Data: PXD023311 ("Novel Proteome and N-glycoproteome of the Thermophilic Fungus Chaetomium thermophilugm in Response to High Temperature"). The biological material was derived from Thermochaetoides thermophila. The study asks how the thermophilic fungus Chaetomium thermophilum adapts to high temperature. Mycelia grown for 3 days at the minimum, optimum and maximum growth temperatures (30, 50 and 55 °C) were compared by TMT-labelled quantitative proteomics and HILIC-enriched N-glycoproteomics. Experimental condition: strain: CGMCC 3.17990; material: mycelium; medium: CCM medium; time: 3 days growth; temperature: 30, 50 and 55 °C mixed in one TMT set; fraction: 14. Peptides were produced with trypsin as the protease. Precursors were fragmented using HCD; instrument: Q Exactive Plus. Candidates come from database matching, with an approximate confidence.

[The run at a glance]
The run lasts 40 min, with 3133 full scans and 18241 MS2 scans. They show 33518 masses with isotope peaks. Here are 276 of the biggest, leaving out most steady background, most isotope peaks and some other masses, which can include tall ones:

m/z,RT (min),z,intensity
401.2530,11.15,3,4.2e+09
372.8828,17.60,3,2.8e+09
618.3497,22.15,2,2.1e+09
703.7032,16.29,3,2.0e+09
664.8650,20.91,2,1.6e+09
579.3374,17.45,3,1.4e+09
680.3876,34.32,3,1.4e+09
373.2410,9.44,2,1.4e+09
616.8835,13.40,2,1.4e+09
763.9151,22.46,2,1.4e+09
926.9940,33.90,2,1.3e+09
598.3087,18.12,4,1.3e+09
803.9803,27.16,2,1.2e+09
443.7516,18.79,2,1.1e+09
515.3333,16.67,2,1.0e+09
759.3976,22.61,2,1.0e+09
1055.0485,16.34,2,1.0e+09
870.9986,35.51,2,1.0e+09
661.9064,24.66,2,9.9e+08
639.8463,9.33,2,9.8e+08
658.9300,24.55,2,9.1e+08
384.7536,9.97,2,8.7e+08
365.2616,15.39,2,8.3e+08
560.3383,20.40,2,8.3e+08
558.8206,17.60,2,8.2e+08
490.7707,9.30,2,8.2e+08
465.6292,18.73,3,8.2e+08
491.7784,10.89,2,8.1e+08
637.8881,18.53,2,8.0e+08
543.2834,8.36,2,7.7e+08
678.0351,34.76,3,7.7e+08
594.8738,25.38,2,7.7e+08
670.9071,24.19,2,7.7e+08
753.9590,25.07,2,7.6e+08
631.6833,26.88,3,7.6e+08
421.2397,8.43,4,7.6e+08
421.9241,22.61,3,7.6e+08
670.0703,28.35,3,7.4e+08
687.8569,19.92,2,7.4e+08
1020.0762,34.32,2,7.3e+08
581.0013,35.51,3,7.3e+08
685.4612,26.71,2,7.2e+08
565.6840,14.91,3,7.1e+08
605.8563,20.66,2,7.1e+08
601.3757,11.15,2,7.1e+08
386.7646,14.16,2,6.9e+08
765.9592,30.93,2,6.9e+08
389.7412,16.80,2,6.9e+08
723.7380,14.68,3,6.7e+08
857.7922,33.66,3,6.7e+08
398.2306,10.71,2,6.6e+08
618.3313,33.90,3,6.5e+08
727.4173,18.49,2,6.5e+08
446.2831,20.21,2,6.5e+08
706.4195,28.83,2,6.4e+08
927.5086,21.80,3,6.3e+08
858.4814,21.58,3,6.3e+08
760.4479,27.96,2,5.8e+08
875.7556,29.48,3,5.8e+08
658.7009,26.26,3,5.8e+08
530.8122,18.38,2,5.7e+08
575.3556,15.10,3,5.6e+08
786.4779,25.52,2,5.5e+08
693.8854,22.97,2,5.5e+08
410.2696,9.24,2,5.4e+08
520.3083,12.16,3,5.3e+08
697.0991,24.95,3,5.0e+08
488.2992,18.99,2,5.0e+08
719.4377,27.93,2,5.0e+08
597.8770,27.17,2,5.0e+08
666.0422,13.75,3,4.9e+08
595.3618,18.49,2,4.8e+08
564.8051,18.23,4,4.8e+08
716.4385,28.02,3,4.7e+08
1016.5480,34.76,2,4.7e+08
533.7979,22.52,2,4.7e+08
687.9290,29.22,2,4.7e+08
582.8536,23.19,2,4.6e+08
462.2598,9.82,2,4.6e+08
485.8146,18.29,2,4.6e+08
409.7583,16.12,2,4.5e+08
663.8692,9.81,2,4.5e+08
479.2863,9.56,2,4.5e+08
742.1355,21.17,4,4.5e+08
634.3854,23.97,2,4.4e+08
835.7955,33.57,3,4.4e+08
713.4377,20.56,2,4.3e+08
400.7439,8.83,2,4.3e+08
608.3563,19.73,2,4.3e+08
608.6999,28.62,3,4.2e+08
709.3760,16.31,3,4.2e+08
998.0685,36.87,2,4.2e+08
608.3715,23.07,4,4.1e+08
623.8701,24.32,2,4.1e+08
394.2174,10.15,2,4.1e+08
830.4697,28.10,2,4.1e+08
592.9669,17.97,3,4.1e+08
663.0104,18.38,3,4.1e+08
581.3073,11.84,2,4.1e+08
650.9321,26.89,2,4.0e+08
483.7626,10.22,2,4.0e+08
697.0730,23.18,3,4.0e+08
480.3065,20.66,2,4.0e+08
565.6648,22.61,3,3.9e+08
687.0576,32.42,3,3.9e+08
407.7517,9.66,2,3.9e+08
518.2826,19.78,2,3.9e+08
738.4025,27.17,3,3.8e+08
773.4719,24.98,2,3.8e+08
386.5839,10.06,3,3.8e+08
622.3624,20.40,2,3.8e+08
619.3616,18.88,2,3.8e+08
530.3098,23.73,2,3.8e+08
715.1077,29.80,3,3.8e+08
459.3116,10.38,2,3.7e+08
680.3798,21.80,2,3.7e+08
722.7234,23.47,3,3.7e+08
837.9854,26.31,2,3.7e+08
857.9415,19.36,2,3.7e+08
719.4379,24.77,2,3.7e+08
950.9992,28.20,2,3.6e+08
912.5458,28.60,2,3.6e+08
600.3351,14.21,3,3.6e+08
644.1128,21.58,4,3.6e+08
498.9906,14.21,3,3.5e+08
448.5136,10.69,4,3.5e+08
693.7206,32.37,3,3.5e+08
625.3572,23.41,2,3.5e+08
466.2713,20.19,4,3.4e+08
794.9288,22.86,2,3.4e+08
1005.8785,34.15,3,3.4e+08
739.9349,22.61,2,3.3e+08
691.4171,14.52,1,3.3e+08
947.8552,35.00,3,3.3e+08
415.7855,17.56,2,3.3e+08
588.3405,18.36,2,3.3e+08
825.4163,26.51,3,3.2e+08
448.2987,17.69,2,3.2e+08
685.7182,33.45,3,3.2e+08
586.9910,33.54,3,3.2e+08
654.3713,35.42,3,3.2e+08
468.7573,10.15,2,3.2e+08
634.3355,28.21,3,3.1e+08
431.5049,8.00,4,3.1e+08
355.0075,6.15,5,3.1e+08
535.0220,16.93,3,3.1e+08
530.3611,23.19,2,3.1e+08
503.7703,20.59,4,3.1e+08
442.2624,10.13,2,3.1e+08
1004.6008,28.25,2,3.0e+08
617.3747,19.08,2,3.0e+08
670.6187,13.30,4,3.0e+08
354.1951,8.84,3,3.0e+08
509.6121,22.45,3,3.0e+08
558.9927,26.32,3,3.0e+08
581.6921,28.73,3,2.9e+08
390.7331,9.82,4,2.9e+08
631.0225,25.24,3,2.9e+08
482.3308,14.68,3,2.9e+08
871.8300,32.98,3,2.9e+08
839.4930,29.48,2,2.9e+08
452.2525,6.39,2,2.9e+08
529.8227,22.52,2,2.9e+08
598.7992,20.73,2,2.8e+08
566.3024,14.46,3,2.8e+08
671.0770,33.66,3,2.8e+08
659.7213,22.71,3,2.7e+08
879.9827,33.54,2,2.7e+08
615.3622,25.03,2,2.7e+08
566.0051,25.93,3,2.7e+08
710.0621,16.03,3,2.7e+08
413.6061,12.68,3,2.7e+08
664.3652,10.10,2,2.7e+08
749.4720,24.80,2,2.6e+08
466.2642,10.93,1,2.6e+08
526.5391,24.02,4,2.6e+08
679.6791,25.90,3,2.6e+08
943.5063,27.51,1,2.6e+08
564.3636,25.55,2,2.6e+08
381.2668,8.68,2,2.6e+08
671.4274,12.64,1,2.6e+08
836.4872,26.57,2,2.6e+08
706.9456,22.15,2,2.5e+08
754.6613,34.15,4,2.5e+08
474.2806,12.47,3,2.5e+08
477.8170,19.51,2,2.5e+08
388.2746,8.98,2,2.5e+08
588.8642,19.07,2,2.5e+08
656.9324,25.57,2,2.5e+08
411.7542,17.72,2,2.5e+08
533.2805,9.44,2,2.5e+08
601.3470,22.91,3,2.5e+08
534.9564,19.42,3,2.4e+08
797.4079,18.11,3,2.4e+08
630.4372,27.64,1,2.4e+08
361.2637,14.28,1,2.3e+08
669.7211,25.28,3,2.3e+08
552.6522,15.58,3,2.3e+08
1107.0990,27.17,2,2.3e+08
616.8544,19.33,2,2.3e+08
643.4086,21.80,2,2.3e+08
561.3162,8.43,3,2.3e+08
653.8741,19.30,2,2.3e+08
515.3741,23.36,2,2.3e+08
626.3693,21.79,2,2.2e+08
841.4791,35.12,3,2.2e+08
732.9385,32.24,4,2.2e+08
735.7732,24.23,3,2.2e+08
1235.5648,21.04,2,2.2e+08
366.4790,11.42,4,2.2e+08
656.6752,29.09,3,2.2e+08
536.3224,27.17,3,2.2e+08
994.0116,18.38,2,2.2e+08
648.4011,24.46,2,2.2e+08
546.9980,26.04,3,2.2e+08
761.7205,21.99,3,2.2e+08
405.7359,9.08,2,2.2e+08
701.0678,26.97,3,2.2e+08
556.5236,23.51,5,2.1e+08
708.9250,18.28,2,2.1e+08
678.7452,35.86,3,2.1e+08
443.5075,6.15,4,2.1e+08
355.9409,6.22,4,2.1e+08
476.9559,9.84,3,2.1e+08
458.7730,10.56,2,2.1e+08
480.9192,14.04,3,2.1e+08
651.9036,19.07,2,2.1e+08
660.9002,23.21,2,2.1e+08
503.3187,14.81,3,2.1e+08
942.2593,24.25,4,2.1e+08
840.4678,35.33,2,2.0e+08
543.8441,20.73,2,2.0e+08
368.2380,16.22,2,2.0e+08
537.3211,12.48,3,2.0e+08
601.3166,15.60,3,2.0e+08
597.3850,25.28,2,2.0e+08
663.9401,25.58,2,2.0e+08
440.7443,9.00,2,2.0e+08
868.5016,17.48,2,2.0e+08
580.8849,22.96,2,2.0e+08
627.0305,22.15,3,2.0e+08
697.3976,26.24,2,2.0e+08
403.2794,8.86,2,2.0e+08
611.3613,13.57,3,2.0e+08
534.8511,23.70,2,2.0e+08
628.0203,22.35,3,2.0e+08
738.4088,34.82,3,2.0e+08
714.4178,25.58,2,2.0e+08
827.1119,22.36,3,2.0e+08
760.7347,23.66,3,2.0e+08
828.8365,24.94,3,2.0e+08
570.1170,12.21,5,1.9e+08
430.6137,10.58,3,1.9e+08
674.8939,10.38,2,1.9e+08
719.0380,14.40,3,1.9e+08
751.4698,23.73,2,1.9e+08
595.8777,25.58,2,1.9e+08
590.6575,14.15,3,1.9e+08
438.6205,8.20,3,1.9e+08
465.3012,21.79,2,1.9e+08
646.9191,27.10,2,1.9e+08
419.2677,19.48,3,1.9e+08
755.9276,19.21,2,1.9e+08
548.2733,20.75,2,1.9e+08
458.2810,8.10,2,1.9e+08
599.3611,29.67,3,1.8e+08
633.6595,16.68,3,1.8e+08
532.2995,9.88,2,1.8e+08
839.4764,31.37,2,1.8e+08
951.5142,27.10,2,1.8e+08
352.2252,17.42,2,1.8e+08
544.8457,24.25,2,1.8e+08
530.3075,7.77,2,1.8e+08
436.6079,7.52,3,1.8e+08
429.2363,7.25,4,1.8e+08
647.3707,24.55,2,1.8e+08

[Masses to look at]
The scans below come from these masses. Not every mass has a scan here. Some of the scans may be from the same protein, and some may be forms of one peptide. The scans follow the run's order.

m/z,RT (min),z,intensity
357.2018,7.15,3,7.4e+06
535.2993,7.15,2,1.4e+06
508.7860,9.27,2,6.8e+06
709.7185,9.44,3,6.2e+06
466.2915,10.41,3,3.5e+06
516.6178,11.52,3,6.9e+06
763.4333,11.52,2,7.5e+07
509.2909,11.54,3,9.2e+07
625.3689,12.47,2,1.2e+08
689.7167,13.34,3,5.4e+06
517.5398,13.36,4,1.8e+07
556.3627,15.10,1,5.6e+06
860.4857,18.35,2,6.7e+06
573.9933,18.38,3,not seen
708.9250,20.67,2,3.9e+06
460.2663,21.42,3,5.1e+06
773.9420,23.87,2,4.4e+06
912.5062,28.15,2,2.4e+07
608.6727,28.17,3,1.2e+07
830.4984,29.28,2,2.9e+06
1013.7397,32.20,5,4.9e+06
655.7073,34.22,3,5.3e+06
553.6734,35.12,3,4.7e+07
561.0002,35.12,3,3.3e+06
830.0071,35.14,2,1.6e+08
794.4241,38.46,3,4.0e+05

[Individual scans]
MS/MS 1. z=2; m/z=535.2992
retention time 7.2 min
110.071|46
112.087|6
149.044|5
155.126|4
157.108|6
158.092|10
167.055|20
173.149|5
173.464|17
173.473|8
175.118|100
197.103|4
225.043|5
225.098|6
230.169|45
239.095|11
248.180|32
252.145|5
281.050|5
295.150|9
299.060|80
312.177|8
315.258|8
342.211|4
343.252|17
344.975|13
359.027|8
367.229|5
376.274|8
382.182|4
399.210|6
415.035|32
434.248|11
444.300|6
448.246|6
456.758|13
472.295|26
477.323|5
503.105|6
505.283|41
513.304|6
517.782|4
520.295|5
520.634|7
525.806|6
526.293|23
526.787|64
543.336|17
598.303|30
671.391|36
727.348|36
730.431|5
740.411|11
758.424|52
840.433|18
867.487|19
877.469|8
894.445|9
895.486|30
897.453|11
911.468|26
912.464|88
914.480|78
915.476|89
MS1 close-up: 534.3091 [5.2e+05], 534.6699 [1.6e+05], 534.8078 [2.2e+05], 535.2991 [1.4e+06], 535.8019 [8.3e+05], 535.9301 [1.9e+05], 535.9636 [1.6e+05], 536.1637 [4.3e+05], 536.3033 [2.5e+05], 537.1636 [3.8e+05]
Identified fragments:
immonium H: 110.071
immonium R-NH3: 112.087
y1-H2O+: 157.108
y1-NH3+: 158.092
y1+: 175.118
int(SH-CO): 197.103
int(SH): 225.098
tag ion: 230.169
y2-NH3+: 295.150
y2+: 312.177
a1+: 315.258
b1+: 343.252
y3-NH3+: 382.182
y3+: 399.210
a2+: 444.300
b6++: 448.246
b2+: 472.295
prec-H2O++: 526.293
prec-NH3++: 526.787
b3+: 543.336
y5+: 598.303
b4+: 671.391
y6+: 727.348
a5+: 730.431
b5-H2O+: 740.411
b5+: 758.424
a6+: 867.487
b6-H2O+: 877.469
b6+: 895.486
Rank 1: [+229.1629]-LEAQSHR [0.99]

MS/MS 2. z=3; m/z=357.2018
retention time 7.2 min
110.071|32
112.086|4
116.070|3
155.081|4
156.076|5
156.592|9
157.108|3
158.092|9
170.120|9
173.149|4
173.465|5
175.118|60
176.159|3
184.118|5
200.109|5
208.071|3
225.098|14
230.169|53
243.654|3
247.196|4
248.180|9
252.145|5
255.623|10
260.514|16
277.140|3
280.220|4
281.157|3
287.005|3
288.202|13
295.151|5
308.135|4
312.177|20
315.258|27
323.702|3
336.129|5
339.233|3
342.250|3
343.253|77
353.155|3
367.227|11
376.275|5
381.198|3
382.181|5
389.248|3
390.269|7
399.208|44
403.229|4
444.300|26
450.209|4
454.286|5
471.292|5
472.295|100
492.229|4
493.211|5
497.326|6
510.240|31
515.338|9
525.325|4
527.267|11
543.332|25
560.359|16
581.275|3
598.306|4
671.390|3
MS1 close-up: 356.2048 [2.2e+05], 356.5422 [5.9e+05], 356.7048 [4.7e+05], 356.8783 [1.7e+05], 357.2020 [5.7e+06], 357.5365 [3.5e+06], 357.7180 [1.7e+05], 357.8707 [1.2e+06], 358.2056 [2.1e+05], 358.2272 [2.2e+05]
The same neutral mass as scan 1, in a different charge state and at about the same time. The peaks in common include that scan's b1+, b2+, b3+, b4+, y1+, y2+, y3+ and y5+.
Identified fragments:
immonium H: 110.071
immonium R-NH3: 112.086
y2++: 156.592
y1-H2O+: 157.108
y1-NH3+: 158.092
y1+: 175.118
y3++: 200.109
int(SH): 225.098
tag ion: 230.169
y4-NH3++: 255.623
y2-NH3+: 295.151
y2+: 312.177
a1+: 315.258
b1+: 343.253
int(QSH): 353.155
y3-H2O+: 381.198
y3-NH3+: 382.181
y3+: 399.208
a2+: 444.300
b2-H2O+: 454.286
b2+: 472.295
y4-NH3+: 510.240
a3+: 515.338
b3-H2O+: 525.325
y4+: 527.267
b3+: 543.332
y5-NH3+: 581.275
y5+: 598.306
b4+: 671.390
Rank 1: [+229.1629]-LEAQSHR [0.99]

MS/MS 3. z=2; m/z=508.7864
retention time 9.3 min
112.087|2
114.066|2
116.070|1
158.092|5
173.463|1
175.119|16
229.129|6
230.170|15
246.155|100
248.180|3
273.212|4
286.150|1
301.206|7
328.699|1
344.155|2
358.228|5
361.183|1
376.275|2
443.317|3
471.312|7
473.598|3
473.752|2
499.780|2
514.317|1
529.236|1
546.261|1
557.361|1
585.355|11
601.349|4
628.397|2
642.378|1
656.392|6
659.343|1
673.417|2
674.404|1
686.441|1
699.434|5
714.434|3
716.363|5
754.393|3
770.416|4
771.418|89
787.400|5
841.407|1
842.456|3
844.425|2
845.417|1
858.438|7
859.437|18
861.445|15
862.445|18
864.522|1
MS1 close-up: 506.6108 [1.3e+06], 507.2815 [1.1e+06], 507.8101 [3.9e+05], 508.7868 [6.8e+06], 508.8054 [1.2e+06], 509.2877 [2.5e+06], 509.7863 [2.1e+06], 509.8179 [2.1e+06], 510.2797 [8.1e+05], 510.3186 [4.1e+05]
Identified fragments:
immonium R-NH3: 112.087
y1-NH3+: 158.092
y1+: 175.119
y2-NH3+: 229.129
tag ion: 230.170
y2+: 246.155
a1+: 273.212
b1+: 301.206
y3-NH3+: 344.155
b2+: 358.228
y3+: 361.183
a3+: 443.317
b3+: 471.312
prec-H2O++: 499.780
y5-NH3+: 529.236
y5+: 546.261
a4+: 557.361
b4+: 585.355
a5+: 628.397
b5+: 656.392
y6+: 659.343
y7+: 716.363
b6-NH3+: 754.393
b6+: 771.418
b7+: 842.456
Rank 1: [+229.1629]-AGLNADAR [0.99]

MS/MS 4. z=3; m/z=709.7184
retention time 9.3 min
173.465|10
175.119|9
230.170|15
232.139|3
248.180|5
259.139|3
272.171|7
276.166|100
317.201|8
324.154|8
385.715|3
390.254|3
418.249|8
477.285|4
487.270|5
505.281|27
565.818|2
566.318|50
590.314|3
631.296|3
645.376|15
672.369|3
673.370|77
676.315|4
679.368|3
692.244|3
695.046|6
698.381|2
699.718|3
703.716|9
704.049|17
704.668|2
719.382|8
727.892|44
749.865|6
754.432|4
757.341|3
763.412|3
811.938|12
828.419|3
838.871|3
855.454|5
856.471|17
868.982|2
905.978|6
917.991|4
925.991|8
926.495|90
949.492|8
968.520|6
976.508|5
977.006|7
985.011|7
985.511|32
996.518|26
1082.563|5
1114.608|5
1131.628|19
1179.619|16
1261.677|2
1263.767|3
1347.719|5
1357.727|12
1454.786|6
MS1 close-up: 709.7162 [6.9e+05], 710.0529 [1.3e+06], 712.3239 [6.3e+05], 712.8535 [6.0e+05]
Identified fragments:
y1+: 175.119
tag ion: 230.170
y2-NH3+: 259.139
y2+: 276.166
b1+: 317.201
int(PPE): 324.154
a2+: 390.254
b2+: 418.249
a3+: 477.285
b3-H2O+: 487.270
b3+: 505.281
y8++: 566.318
a5+: 645.376
b5+: 673.370
y10++: 679.368
prec-H2O+++: 703.716
prec-NH3+++: 704.049
y11-NH3++: 719.382
y11++: 727.892
b11++: 754.432
y12++: 763.412
y13++: 811.938
y14++: 855.454
int(PGK[+229.1629]TQD): 856.471
b13++: 868.982
y15++: 905.978
b14-NH3++: 917.991
b14++: 926.495
a8+: 968.520
b8+: 996.518
y8-NH3+: 1114.608
y8+: 1131.628
y10+: 1357.727
y11+: 1454.786
Rank 1: [+229.1629]-STSPAPPEPGK[+229.1629]TQDTR [0.99]

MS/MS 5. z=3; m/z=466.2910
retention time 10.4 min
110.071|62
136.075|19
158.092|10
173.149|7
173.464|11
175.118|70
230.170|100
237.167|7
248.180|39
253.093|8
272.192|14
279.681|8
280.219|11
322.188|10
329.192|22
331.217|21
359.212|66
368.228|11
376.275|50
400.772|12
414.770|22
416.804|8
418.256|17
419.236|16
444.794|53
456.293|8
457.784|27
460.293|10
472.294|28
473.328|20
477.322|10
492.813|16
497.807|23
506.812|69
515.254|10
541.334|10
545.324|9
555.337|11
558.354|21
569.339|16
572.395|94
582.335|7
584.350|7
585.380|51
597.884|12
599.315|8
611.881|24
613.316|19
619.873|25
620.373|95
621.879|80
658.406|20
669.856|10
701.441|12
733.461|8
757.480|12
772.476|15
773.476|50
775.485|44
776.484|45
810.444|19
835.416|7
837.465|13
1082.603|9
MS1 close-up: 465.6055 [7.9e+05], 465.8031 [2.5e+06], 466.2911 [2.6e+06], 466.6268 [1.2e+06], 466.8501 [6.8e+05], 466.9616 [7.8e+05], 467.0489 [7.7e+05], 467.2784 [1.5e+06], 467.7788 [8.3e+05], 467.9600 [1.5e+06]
Identified fragments:
y1-NH3+: 158.092
y1+: 175.118
tag ion: 230.170
y3-NH3+: 368.228
b4++: 414.770
prec-H2O+++: 460.293
b6-H2O++: 497.807
b6++: 506.812
b7++: 555.337
y5+: 569.339
b8++: 611.881
y8+: 810.444
Rank 1: [+229.1629]-K[+229.1629]GPSPSPLR [0.99]

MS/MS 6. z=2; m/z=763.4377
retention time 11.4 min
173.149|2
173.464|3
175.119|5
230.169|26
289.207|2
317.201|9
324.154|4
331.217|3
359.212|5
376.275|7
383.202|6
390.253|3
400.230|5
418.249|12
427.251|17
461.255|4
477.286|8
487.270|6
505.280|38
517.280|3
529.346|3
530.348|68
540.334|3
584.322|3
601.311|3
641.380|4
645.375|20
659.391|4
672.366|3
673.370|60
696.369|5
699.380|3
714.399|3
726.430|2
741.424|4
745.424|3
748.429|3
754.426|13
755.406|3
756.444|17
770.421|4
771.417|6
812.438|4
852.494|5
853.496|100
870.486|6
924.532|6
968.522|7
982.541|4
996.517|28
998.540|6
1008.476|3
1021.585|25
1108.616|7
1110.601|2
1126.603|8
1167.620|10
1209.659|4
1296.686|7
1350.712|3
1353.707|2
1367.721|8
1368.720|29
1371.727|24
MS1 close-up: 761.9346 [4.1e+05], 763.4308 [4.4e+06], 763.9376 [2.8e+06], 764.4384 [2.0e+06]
Against scan 4, the neutral mass is about 601.27 Da lighter. Shared peaks include that scan's b1+, b2+, b3+, b5+ and b8+. Shifted by that mass, divided by the ion's charge: scan 4's y8+ to 530.348 (y3+ here), y10+ to 756.444 (y5+ here), y11+ to 853.496 (y6+ here), y11++ to 427.251 (y6++ here).
Identified fragments:
tag ion: 230.169
a1+: 289.207
b1+: 317.201
int(PPE): 324.154
y1+: 376.275
a2+: 390.253
b2+: 418.249
y6++: 427.251
a3+: 477.286
b3-H2O+: 487.270
b3+: 505.280
y3+: 530.348
b4-H2O+: 584.322
y4-H2O+: 641.380
a5+: 645.375
y4+: 659.391
b5+: 673.370
prec-H2O++: 754.426
y5+: 756.444
b6+: 770.421
y6+: 853.496
y7+: 924.532
a8+: 968.522
b8+: 996.517
y8+: 1021.585
y9+: 1108.616
y10+: 1209.659
Rank 1: [+229.1629]-STSPAPPEPGK[+229.1629] [0.90]
Looks chimeric with: [+229.1629]-EGGAGIGVQQPQR, 2+, precursor 763.42. Ions: y1+ 175.119, y3+ 400.230, b5+ 601.311, b6+ 714.399, b7+ 771.417, y7+ 812.438, b8+ 870.486, y9+ 982.541, b9+ 998.540, y11+ 1110.601, b10+ 1126.603, y12+ 1167.620

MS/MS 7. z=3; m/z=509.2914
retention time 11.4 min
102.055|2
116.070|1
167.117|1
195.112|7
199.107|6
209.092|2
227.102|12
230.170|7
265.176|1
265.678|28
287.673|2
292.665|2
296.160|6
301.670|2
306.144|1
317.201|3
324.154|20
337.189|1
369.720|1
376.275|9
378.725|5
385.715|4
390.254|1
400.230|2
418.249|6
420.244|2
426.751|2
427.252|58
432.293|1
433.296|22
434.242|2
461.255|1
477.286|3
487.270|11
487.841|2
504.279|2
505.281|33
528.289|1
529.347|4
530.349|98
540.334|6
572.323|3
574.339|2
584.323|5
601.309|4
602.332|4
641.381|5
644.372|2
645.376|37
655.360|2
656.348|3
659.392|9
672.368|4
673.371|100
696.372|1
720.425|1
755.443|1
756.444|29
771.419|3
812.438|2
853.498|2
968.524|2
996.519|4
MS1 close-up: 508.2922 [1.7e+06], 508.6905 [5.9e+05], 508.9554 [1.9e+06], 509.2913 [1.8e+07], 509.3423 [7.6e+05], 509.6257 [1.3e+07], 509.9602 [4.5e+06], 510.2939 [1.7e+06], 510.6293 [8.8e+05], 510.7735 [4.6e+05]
The same neutral mass as scan 6, at another charge and at about the same time. The peaks in common include that scan's b5+, b8+, y1+, y3+, y4+, y5+, y6+ and y6++.
Identified fragments:
immonium E: 102.055
int(PP-CO): 167.117
int(PP): 195.112
int(PE-CO): 199.107
int(PE-H2O): 209.092
int(PE): 227.102
tag ion: 230.170
y3++: 265.678
int(PPE-H2O): 306.144
b1+: 317.201
int(PPE): 324.154
y5-H2O++: 369.720
y1+: 376.275
y5++: 378.725
a2+: 390.254
b2+: 418.249
y6++: 427.252
y2+: 433.296
a3+: 477.286
b3-H2O+: 487.270
b3+: 505.281
y3+: 530.349
a4+: 574.339
b4-H2O+: 584.323
b4+: 602.332
y4-H2O+: 641.381
a5+: 645.376
b5-H2O+: 655.360
y4+: 659.392
b5+: 673.371
y5+: 756.444
y6+: 853.498
a8+: 968.524
b8+: 996.519
Rank 1: [+229.1629]-STSPAPPEPGK[+229.1629] [0.99]

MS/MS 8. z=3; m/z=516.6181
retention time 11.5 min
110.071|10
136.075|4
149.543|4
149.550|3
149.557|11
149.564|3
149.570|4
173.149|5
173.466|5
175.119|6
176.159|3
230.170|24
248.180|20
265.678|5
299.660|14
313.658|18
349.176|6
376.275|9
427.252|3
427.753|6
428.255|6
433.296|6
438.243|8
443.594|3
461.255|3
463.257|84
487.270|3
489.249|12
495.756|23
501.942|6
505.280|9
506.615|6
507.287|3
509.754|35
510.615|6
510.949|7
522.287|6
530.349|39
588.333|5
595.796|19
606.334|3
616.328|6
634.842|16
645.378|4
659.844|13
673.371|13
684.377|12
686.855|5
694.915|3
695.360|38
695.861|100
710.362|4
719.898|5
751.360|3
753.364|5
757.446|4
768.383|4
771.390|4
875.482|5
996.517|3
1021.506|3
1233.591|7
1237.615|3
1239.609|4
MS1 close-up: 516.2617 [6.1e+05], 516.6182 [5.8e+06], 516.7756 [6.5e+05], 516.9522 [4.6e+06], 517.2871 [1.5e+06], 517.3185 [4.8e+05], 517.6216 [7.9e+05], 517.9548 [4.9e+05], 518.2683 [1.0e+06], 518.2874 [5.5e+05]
Relative to scan 6, this peptide measures about 21.97 Da heavier. The peaks in common include scan 6's b3+, b5+, y1+ and y3+. Shifted by that mass, divided by the ion's charge: scan 6's y6+ to 875.482, y6++ to 438.243.
Identified fragments:
tag ion: 230.170
y3++: 265.678
y1+: 376.275
y2+: 433.296
y6++: 438.243
b3-H2O+: 487.270
b3+: 505.280
prec-H2O+++: 510.615
prec-H2O+++ M+1: 510.949
y8++: 522.287
y3+: 530.349
y10++: 616.328
a5+: 645.378
b5+: 673.371
y6+: 875.482
Rank 1: [+229.1629]-STSPAPPEPGK[+229.1629] and a sodium ion in place of a proton (+21.982 Da), position not fixed by the fragments [0.90]

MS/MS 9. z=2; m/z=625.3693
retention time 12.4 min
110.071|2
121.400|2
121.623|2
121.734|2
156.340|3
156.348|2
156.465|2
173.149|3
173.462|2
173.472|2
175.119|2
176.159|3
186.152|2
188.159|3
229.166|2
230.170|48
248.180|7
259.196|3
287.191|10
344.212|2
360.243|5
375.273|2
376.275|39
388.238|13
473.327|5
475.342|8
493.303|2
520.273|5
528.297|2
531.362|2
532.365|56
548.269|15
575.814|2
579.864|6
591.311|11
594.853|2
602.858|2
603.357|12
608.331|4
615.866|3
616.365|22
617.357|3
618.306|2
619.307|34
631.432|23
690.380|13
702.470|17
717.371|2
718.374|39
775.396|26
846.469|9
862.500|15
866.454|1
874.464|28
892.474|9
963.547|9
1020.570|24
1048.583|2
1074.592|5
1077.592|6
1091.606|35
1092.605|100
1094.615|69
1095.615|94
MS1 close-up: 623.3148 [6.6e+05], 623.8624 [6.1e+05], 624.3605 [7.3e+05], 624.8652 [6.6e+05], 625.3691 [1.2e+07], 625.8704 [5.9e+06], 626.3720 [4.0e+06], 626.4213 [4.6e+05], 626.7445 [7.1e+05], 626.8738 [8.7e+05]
Identified fragments:
tag ion: 230.170
a1+: 259.196
b1+: 287.191
a2+: 360.243
y1+: 376.275
b2+: 388.238
y2+: 475.342
a3+: 520.273
y3+: 532.365
b3+: 548.269
a4+: 591.311
prec-H2O++: 616.365
b4+: 619.307
y4+: 631.432
a5+: 690.380
y5+: 702.470
b5+: 718.374
b6+: 775.396
a7+: 846.469
y6+: 862.500
b7+: 874.464
y7+: 963.547
Rank 1: [+229.1629]-GTC[+57.0215]AVGVK[+229.1629] [0.99]

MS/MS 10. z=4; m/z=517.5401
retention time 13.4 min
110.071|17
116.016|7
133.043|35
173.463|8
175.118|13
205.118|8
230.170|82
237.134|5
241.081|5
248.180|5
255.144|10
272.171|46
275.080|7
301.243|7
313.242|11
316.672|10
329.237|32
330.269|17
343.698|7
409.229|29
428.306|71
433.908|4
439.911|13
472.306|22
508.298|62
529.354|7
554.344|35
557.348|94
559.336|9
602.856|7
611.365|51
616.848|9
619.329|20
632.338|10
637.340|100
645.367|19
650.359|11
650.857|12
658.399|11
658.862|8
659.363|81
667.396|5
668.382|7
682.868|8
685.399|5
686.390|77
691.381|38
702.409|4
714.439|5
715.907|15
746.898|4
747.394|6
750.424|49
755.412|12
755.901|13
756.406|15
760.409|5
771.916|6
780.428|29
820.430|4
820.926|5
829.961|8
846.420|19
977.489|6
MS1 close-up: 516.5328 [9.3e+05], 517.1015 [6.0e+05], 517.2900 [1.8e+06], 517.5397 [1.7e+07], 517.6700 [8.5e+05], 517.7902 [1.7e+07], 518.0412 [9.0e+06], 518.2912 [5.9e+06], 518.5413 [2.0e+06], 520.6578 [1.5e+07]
Identified fragments:
immonium H: 110.071
immonium C(cam): 133.043
y1+: 175.118
y3++: 205.118
tag ion: 230.170
int(VH): 237.134
y2-NH3+: 255.144
y2+: 272.171
int(C[+57.0215]N): 275.080
a1+: 301.243
b1+: 329.237
y3+: 409.229
b2+: 428.306
int(NK[+229.1629]): 472.306
y4+: 508.298
a3+: 529.354
y7++: 554.344
b3+: 557.348
y8-NH3++: 602.856
y8++: 611.365
y5-H2O+: 619.329
int(C[+57.0215]NK[+229.1629]): 632.338
y5+: 637.340
b7-H2O++: 650.359
b7-NH3++: 650.857
a4+: 658.399
b7++: 659.363
b4-H2O+: 668.382
y9-NH3++: 682.868
b4+: 686.390
y9++: 691.381
b8++: 715.907
y10-H2O++: 746.898
y10-NH3++: 747.394
y6+: 750.424
y10++: 755.901
y10++ M+1: 756.406
b9-NH3++: 771.916
b9++: 780.428
y11++: 820.430
y11++ M+1: 820.926
b10++: 829.961
b5+: 846.420
Rank 1: [+229.1629]-VVEEC[+57.0215]NK[+229.1629]IEVHPR [0.99]

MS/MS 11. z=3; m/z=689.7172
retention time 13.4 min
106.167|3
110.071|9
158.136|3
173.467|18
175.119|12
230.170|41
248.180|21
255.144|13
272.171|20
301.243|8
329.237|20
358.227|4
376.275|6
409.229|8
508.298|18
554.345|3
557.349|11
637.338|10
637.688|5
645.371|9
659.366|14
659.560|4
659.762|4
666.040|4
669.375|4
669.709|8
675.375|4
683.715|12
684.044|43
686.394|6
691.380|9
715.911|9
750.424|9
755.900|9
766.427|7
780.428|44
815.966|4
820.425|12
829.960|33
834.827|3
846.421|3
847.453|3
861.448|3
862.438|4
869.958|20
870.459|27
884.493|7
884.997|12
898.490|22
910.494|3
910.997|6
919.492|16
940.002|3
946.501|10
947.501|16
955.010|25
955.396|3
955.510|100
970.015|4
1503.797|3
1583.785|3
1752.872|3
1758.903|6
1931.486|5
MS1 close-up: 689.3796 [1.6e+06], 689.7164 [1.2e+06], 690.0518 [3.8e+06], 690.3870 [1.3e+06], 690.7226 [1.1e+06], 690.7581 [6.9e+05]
The same neutral mass as scan 10, in a different charge state and at about the same time. Recurring here: scan 10's y3+, y4+, y5+, y6+, y7++, y9++, y10++ and y11++.
Identified fragments:
immonium H: 110.071
y1+: 175.119
tag ion: 230.170
y2-NH3+: 255.144
y2+: 272.171
a1+: 301.243
b1+: 329.237
y3+: 409.229
y4+: 508.298
y7++: 554.345
b3+: 557.349
y5+: 637.338
b7++: 659.366
prec-H2O+++: 683.715
prec-NH3+++: 684.044
b4+: 686.394
y9++: 691.380
b8++: 715.911
y6+: 750.424
y10++: 755.900
b9++: 780.428
y11++: 820.425
b10++: 829.960
b5+: 846.421
y12-NH3++: 861.448
y12++: 869.958
y12++ M+1: 870.459
b11++: 898.490
Rank 1: [+229.1629]-VVEEC[+57.0215]NK[+229.1629]IEVHPR [0.99]

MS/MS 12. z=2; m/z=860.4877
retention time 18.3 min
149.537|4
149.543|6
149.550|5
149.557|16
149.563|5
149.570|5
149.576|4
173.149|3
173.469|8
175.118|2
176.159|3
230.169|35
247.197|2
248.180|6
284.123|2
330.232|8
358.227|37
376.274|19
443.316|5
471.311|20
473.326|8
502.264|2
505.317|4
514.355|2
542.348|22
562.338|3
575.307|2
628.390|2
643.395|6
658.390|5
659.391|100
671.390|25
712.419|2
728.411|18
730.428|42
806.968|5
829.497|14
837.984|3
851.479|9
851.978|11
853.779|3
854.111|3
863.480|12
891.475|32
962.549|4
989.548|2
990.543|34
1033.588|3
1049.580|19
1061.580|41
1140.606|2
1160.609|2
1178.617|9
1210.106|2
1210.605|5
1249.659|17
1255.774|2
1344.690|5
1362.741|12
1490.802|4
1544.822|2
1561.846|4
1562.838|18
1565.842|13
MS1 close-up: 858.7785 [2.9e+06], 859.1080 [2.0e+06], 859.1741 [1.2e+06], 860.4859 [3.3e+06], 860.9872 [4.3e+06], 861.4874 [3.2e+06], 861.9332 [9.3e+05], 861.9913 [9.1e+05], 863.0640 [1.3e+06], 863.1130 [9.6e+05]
Identified fragments:
tag ion: 230.169
int(PGE): 284.123
a1+: 330.232
b1+: 358.227
y1+: 376.274
a2+: 443.316
b2+: 471.311
y2+: 505.317
a3+: 514.355
b3+: 542.348
y3+: 562.338
a4+: 643.395
y4+: 659.391
b4+: 671.390
y5-H2O+: 712.419
b5+: 728.411
y5+: 730.428
y6+: 829.497
prec-H2O++: 851.479
prec-NH3++: 851.978
a6+: 863.480
b6+: 891.475
a7+: 962.549
b7+: 990.543
a8+: 1033.588
y8+: 1049.580
b8+: 1061.580
y9-H2O+: 1160.609
y9+: 1178.617
y10+: 1249.659
b11+: 1344.690
y11+: 1362.741
Rank 1: [+229.1629]-QLAEGYVAPGEK[+229.1629] [0.99]

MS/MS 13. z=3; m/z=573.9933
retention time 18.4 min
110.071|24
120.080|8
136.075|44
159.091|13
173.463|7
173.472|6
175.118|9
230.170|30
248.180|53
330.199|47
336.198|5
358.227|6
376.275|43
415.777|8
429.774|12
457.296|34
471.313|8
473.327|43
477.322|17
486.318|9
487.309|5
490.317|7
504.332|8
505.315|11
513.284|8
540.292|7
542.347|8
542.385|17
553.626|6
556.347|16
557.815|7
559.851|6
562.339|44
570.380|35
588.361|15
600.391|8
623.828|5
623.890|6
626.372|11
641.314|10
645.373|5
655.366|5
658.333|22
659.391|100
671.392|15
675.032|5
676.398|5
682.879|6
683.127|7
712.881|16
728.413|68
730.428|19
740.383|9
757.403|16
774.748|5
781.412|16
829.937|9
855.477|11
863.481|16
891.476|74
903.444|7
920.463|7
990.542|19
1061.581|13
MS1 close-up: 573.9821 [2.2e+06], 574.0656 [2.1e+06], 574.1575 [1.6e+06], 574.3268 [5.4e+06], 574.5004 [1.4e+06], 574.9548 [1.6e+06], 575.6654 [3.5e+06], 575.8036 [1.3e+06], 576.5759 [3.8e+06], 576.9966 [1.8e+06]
The same neutral mass as scan 12, at another charge and at about the same time. Recurring here: that scan's b6+, b7+, b8+, y1+, y2+, y3+, y4+ and y5+.
Identified fragments:
immonium Y: 136.075
tag ion: 230.170
y4++: 330.199
b1+: 358.227
y1+: 376.275
b2+: 471.313
y2-H2O+: 487.309
y2+: 505.315
b3+: 542.347
y3+: 562.339
y4+: 659.391
b4+: 671.392
b5+: 728.413
y5+: 730.428
a6+: 863.481
b6+: 891.476
b7+: 990.542
b8+: 1061.581
Rank 1: [+229.1629]-QLAEGYVAPGEK[+229.1629] [0.99]

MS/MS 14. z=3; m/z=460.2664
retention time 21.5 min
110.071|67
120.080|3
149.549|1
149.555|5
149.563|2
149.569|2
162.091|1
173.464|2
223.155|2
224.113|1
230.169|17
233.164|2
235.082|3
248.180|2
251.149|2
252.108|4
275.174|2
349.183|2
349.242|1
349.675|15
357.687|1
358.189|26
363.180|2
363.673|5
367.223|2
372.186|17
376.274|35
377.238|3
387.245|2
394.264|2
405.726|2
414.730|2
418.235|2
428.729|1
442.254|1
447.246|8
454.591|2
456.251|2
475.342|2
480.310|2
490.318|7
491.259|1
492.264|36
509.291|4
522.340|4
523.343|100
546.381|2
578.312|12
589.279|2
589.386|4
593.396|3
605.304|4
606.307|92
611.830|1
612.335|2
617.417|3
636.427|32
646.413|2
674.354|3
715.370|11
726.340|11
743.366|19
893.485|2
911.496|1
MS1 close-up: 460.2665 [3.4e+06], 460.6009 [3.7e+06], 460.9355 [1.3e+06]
Identified fragments:
immonium H: 110.071
immonium F: 120.080
int(HL-CO): 223.155
int(NH-CO): 224.113
tag ion: 230.169
int(HL): 251.149
int(NH): 252.108
a1+: 349.242
b4-H2O++: 363.180
b4-NH3++: 363.673
b4++: 372.186
y1+: 376.274
b1+: 377.238
y4++: 387.245
b5++: 428.729
prec-NH3+++: 454.591
b2+: 492.264
y2+: 523.343
a3+: 578.312
b3-NH3+: 589.279
b3+: 606.307
y3+: 636.427
a4+: 715.370
b4-NH3+: 726.340
b4+: 743.366
Rank 1: [+229.1629]-FDNHLFK[+229.1629] [0.99]

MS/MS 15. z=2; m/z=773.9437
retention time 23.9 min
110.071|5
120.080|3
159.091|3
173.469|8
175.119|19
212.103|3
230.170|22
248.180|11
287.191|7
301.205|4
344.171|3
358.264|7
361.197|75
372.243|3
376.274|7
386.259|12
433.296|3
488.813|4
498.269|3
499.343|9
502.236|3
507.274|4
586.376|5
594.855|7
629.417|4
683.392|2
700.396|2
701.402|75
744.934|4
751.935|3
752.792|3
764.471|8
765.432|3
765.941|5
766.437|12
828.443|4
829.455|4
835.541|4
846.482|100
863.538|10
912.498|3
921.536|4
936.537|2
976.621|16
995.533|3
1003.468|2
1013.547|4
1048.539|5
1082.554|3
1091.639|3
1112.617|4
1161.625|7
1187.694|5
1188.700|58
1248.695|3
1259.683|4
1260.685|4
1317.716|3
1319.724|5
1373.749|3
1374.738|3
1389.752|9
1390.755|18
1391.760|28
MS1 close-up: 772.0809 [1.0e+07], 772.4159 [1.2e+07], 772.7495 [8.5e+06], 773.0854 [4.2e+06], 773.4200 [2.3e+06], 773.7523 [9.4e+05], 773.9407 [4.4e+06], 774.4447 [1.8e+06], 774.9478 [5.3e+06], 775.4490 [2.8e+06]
Identified fragments:
immonium F: 120.080
y1+: 175.119
int(PN): 212.103
tag ion: 230.170
b1+: 287.191
a2+: 358.264
b2+: 386.259
b3+: 499.343
b4+: 586.376
b5-H2O+: 683.392
b5+: 701.402
prec-NH3++: 765.432
prec-NH3++ M+1: 765.941
y7-NH3+: 829.455
y7+: 846.482
b7+: 912.498
b8-H2O+: 995.533
b8+: 1013.547
y9+: 1048.539
b9+: 1112.617
y10+: 1161.625
b10+: 1259.683
y11+: 1260.685
Rank 1: [+229.1629]-GVISDPNTVFIR [0.99]

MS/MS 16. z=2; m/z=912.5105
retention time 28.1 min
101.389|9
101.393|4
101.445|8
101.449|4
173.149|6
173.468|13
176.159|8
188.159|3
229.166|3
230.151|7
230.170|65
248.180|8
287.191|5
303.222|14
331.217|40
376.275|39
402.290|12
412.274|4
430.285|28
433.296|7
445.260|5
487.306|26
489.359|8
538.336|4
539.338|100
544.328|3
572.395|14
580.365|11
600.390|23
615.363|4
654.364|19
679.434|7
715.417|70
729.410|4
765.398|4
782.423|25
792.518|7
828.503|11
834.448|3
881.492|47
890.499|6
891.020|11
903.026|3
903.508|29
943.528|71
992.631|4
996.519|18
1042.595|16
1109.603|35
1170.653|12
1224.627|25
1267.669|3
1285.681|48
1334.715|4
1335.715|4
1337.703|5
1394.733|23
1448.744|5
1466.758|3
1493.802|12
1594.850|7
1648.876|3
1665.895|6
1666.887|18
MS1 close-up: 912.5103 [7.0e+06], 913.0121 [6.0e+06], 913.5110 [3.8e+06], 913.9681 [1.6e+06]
Identified fragments:
tag ion: 230.170
a1+: 303.222
b1+: 331.217
y1+: 376.275
a2+: 402.290
b2-H2O+: 412.274
b2+: 430.285
b3+: 487.306
y2+: 539.338
a4+: 572.395
b4+: 600.390
y3+: 654.364
b5+: 715.417
y4-NH3+: 765.398
y4+: 782.423
b6+: 828.503
y5+: 881.492
prec-H2O++: 903.508
b7+: 943.528
y6+: 996.519
b8+: 1042.595
y7+: 1109.603
b9+: 1170.653
y8+: 1224.627
b10-H2O+: 1267.669
b10+: 1285.681
y9+: 1337.703
y10+: 1394.733
b11+: 1448.744
y11+: 1493.802
Rank 1: [+229.1629]-TVGIDLDVQDYK[+229.1629] [0.99]

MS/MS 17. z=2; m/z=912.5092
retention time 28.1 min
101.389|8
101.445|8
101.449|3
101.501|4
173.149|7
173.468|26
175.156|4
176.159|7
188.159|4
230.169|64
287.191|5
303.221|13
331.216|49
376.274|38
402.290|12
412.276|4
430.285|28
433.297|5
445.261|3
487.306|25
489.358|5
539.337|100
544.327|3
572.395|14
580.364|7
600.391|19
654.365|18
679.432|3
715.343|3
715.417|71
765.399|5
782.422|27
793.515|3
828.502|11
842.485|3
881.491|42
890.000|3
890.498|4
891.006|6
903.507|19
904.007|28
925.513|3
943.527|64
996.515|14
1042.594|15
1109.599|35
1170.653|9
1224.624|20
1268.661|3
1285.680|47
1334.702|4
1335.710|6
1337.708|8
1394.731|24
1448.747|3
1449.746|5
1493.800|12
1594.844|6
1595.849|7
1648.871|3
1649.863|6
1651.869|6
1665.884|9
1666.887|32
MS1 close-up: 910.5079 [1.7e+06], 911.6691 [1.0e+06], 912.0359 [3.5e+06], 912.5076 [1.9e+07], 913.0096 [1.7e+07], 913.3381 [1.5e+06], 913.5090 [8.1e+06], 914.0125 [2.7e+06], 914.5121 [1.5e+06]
The same precursor as scan 16 and at about the same time. Shared peaks include scan 16's y4+, y5+, y6+, y7+, y8+, y9+, y10+ and y11+.
Identified fragments:
tag ion: 230.169
a1+: 303.221
b1+: 331.216
y1+: 376.274
a2+: 402.290
b2-H2O+: 412.276
b2+: 430.285
b3+: 487.306
y2+: 539.337
a4+: 572.395
b4+: 600.391
y3+: 654.365
b5+: 715.417
y4-NH3+: 765.399
y4+: 782.422
b6+: 828.502
y5+: 881.491
prec-H2O++: 903.507
prec-H2O++ M+1: 904.007
b7-H2O+: 925.513
b7+: 943.527
y6+: 996.515
b8+: 1042.594
y7+: 1109.599
b9+: 1170.653
y8+: 1224.624
b10-NH3+: 1268.661
b10+: 1285.680
y9+: 1337.708
y10+: 1394.731
b11+: 1448.747
b11+ M+1: 1449.746
y11+: 1493.800
Rank 1: [+229.1629]-TVGIDLDVQDYK[+229.1629] [0.99]

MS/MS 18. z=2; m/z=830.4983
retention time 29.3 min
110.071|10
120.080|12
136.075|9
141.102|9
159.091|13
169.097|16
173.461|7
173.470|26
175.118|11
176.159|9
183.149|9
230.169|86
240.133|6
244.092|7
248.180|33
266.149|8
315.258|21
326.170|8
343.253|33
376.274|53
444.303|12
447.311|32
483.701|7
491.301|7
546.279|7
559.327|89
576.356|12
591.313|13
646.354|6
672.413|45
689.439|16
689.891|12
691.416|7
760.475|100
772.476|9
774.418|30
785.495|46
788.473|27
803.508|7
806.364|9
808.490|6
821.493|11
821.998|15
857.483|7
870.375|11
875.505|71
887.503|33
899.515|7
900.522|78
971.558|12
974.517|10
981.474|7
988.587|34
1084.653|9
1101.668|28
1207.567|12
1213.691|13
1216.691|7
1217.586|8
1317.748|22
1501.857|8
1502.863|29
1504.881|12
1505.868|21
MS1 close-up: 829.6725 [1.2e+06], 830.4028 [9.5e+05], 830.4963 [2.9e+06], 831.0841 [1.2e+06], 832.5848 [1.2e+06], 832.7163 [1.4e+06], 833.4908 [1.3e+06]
Identified fragments:
tag ion: 230.169
a1+: 315.258
b1+: 343.253
y1+: 376.274
b2+: 444.303
y2+: 447.311
b3+: 559.327
y3+: 576.356
b4+: 672.413
y4+: 689.439
y5+: 760.475
b5+: 785.495
prec-H2O++: 821.493
prec-H2O++ M+1: 821.998
y6-H2O+: 857.483
y6+: 875.505
b6+: 900.522
b7+: 971.558
y7+: 988.587
b8+: 1084.653
y8+: 1101.668
b9+: 1213.691
y9+: 1216.691
y10+: 1317.748
Rank 1: [+229.1629]-ITDIIN[+0.9840]ALEAK[+229.1629] [0.99]

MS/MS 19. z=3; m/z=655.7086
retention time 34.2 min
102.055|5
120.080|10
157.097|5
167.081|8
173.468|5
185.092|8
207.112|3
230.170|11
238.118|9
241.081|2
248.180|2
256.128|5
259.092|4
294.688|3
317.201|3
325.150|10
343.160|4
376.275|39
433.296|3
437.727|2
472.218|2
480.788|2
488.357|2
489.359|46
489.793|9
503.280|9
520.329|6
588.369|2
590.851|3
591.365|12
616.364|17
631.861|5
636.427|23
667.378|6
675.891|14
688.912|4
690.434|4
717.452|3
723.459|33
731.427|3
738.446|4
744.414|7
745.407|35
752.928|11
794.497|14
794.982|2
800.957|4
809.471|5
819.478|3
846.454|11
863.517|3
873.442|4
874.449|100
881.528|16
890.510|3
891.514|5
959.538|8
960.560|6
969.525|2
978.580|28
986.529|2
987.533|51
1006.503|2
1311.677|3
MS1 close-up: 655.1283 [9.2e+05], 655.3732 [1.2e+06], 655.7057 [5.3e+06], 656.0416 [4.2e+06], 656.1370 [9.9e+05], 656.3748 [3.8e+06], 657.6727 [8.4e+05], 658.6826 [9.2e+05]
Identified fragments:
immonium E: 102.055
immonium F: 120.080
int(PS-CO): 157.097
int(PS-H2O): 167.081
int(PS): 185.092
tag ion: 230.170
int(PSA-H2O): 238.118
int(EE-H2O): 241.081
int(PSA): 256.128
int(EE): 259.092
b1+: 317.201
int(PSAS): 343.160
y1+: 376.275
y7-H2O++: 480.788
y2+: 489.359
y7++: 489.793
b2+: 503.280
a3+: 588.369
b3+: 616.364
y3+: 636.427
y4+: 723.459
b4+: 745.407
y5+: 794.497
a5+: 846.454
y6-H2O+: 863.517
b5+: 874.449
y6+: 881.528
a6+: 959.538
b6-H2O+: 969.525
y7+: 978.580
b6+: 987.533
b10-H2O+: 1311.677
Rank 1: [+229.1629]-SWLEELPSASFLK[+229.1629] [0.99]

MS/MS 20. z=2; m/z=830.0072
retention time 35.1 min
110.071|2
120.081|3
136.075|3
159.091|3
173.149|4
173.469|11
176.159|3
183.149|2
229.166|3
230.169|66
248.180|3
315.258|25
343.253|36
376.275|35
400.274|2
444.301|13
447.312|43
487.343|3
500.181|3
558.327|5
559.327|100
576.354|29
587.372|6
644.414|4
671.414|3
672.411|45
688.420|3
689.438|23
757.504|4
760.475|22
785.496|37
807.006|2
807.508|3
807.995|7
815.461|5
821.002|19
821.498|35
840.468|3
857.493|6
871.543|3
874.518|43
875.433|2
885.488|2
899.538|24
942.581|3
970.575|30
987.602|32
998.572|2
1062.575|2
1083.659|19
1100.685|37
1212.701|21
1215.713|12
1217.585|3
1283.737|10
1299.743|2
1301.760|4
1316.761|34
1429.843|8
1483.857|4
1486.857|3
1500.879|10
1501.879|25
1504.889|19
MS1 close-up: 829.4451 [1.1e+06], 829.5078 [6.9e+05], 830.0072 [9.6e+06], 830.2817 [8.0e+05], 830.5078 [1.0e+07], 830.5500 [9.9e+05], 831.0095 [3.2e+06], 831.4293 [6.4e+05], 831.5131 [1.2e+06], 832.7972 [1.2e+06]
Against scan 18, the neutral mass is about 0.98 Da lighter. Shared peaks include that scan's b3+, b4+, b5+, y1+, y2+, y3+, y4+ and y5+. Moved by the same mass: that scan's b6+ to 899.538, b7+ to 970.575, b8+ to 1083.659, b9+ to 1212.701, y6+ to 874.518.
Identified fragments:
tag ion: 230.169
a1+: 315.258
b1+: 343.253
y1+: 376.275
b2+: 444.301
y2+: 447.312
b3+: 559.327
y3+: 576.354
a4+: 644.414
b4+: 672.411
y4+: 689.438
a5+: 757.504
y5+: 760.475
b5+: 785.496
prec-H2O++: 821.002
prec-NH3++: 821.498
y6-NH3+: 857.493
a6+: 871.543
y6+: 874.518
b6+: 899.538
a7+: 942.581
b7+: 970.575
y7+: 987.602
b8+: 1083.659
y8+: 1100.685
b9+: 1212.701
y9+: 1215.713
b10+: 1283.737
y10-NH3+: 1299.743
y10+: 1316.761
Rank 1: [+229.1629]-ITDIINALEAK[+229.1629] [0.99]

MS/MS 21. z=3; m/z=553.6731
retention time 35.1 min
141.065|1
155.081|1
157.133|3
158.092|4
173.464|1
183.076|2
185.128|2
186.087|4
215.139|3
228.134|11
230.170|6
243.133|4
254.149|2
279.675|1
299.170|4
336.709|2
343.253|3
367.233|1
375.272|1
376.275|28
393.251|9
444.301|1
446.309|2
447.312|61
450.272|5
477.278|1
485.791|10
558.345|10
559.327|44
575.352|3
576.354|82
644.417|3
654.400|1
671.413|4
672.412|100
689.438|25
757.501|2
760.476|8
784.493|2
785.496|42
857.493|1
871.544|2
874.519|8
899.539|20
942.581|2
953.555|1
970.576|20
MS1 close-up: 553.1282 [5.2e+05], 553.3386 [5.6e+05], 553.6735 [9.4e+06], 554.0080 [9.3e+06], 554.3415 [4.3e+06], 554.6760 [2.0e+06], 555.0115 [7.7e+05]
Same neutral mass as scan 20, at another charge and at about the same time. The peaks in common include that scan's b6+, b7+, y1+, y2+, y3+, y4+, y5+ and y6+.
Identified fragments:
int(AL-CO): 157.133
int(NA-CO): 158.092
int(AL): 185.128
int(NA): 186.087
int(LE-CO): 215.139
int(IN): 228.134
tag ion: 230.170
int(LE): 243.133
y3-H2O++: 279.675
int(INA): 299.170
y4-NH3++: 336.709
b1+: 343.253
y1+: 376.275
b2+: 444.301
y2+: 447.312
y7-NH3++: 485.791
y3-H2O+: 558.345
b3+: 559.327
y3+: 576.354
a4+: 644.417
b4-H2O+: 654.400
b4+: 672.412
y4+: 689.438
a5+: 757.501
y5+: 760.476
b5+: 785.496
y6-NH3+: 857.493
a6+: 871.544
y6+: 874.519
b6+: 899.539
a7+: 942.581
b7-NH3+: 953.555
b7+: 970.576
Rank 1: [+229.1629]-ITDIINALEAK[+229.1629] [0.99]

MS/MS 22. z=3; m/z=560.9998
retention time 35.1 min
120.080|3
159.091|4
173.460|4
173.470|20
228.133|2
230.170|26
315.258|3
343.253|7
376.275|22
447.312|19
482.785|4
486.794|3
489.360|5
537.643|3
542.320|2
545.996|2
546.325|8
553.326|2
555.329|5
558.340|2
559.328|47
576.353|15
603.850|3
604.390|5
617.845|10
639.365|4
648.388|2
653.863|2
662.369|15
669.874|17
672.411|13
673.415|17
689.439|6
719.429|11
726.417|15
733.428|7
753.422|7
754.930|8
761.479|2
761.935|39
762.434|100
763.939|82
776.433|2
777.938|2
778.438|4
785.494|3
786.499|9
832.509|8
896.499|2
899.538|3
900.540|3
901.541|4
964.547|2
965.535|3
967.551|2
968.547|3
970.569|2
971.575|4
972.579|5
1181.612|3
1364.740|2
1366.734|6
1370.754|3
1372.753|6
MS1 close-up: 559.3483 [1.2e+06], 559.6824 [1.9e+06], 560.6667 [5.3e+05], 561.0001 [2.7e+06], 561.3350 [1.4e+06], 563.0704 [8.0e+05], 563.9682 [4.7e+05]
Against scan 20, this peptide measures about 21.98 Da heavier. Shared peaks include scan 20's b1+, b3+, b4+, b5+, b6+, b7+, y1+ and y2+. Shifted by that mass: that scan's y6+ to 896.499.
Identified fragments:
tag ion: 230.170
a1+: 315.258
b1+: 343.253
y1+: 376.275
y2+: 447.312
y8-NH3++: 553.326
prec-NH3+++: 555.329
b3+: 559.328
y10++: 669.874
b4+: 672.411
b5+: 785.494
y6+: 896.499
b6+: 899.538
b7+: 970.569
Rank 1: [+229.1629]-ITDIINALEAK[+229.1629], carrying a sodium ion in place of a proton (+21.982 Da) at an undetermined site [0.90]

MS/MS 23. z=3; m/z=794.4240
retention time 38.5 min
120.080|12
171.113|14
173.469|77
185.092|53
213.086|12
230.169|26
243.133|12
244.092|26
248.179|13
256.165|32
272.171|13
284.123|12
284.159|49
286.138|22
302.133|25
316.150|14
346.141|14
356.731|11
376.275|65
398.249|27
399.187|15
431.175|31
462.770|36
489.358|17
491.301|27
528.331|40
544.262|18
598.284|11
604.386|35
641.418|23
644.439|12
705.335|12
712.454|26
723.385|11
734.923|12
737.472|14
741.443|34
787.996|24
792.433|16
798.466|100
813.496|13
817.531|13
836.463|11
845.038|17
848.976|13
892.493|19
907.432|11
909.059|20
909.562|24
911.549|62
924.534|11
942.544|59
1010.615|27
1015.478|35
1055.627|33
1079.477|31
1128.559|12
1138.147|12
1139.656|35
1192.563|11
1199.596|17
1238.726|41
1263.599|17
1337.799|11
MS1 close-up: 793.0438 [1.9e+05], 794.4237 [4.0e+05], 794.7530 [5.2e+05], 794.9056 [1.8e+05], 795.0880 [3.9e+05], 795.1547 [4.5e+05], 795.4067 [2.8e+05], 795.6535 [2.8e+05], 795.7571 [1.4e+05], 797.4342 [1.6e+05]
Identified fragments:
int(AV): 171.113
b2+: 185.092
tag ion: 230.169
int(DQ): 244.092
a3+: 256.165
b3+: 284.159
int(AVD): 286.138
int(SID): 316.150
int(DMV): 346.141
y1+: 376.275
b4+: 399.187
y2+: 491.301
b6+: 598.284
y3+: 604.386
y11++: 734.923
y4+: 741.443
y12++: 792.433
y5+: 798.466
y13++: 848.976
y14++: 892.493
y6+: 911.549
y7+: 1010.615
y8+: 1139.656
y9+: 1238.726
y10+: 1337.799
Rank 1: [+42.0106]-AAVDQASIDMVVEVIGHIDK[+229.1629] [0.99]

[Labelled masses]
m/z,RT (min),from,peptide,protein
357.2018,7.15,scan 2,[+229.1629]-LEAQSHR,Proteasome subunit alpha type (G0SHF6)
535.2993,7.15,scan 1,[+229.1629]-LEAQSHR,Proteasome subunit alpha type (G0SHF6)
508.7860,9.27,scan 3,[+229.1629]-AGLNADAR,Proteasome subunit alpha type (G0SHF6)
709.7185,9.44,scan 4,[+229.1629]-STSPAPPEPGK[+229.1629]TQDTR,2-isopropylmalate synthase (G0S142)
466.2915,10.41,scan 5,[+229.1629]-K[+229.1629]GPSPSPLR,Putative transport protein (G0SBB7)
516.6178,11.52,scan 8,"[+229.1629]-STSPAPPEPGK[+229.1629] plus a sodium ion in place of a proton (+21.982 Da), site not determined",2-isopropylmalate synthase (G0S142)
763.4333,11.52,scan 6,[+229.1629]-STSPAPPEPGK[+229.1629],2-isopropylmalate synthase (G0S142)
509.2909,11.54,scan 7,[+229.1629]-STSPAPPEPGK[+229.1629],2-isopropylmalate synthase (G0S142)
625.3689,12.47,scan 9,[+229.1629]-GTC[+57.0215]AVGVK[+229.1629],Proteasome subunit alpha type (G0SHF6)
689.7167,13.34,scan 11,[+229.1629]-VVEEC[+57.0215]NK[+229.1629]IEVHPR,2-isopropylmalate synthase (G0S142)
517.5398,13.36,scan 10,[+229.1629]-VVEEC[+57.0215]NK[+229.1629]IEVHPR,2-isopropylmalate synthase (G0S142)
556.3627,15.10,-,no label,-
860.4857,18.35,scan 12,[+229.1629]-QLAEGYVAPGEK[+229.1629],Putative transport protein (G0SBB7)
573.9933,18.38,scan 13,[+229.1629]-QLAEGYVAPGEK[+229.1629],Putative transport protein (G0SBB7)
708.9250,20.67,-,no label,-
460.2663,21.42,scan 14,[+229.1629]-FDNHLFK[+229.1629],Ubiquitin interaction domain-containing protein (G0S7T2)
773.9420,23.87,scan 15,[+229.1629]-GVISDPNTVFIR,Ubiquitin interaction domain-containing protein (G0S7T2)
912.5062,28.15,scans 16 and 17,[+229.1629]-TVGIDLDVQDYK[+229.1629],2-isopropylmalate synthase (G0S142)
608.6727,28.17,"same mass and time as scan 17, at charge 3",[+229.1629]-TVGIDLDVQDYK[+229.1629],2-isopropylmalate synthase (G0S142)
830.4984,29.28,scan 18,[+229.1629]-ITDIIN[+0.9840]ALEAK[+229.1629],2-isopropylmalate synthase (G0S142)
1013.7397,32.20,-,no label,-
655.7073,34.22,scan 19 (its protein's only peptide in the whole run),[+229.1629]-SWLEELPSASFLK[+229.1629],TATA element modulatory factor 1 TATA binding domain-containing protein (G0S064) (rests on one peptide)
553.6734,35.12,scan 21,[+229.1629]-ITDIINALEAK[+229.1629],2-isopropylmalate synthase (G0S142)
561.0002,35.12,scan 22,"[+229.1629]-ITDIINALEAK[+229.1629] plus a sodium ion in place of a proton (+21.982 Da), site not determined",2-isopropylmalate synthase (G0S142)
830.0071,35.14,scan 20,[+229.1629]-ITDIINALEAK[+229.1629],2-isopropylmalate synthase (G0S142)
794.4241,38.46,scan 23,[+42.0106]-AAVDQASIDMVVEVIGHIDK[+229.1629],Ubiquitin interaction domain-containing protein (G0S7T2)

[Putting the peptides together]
- Scans 1, 2, 3 and 9: 3 peptides of Proteasome subunit alpha type (CTHT_0069850, G0SHF6, Chaetomium thermophilum). These scans cover residues 31-38, 77-84 and 92-98 of its 269 residues.
- Scans 4, 6, 7, 8, 10, 11, 16, 17, 18, 20, 21 and 22: 5 peptides of 2-isopropylmalate synthase (CTHT_0012270, G0S142, Chaetomium thermophilum). These scans cover residues 316-328, 465-480, 516-527 and 600-610 of its 614 residues.
- Scans 5, 12 and 13: 2 peptides of Putative transport protein (CTHT_0049650, G0SBB7, Chaetomium thermophilum). These scans cover residues 10-18 and 189-200 of its 298 residues.
- Scans 14, 15 and 23: 3 peptides of Ubiquitin interaction domain-containing protein (CTHT_0028720, G0S7T2, Chaetomium thermophilum). These scans cover residues 2-21, 618-629 and 711-717 of its 959 residues.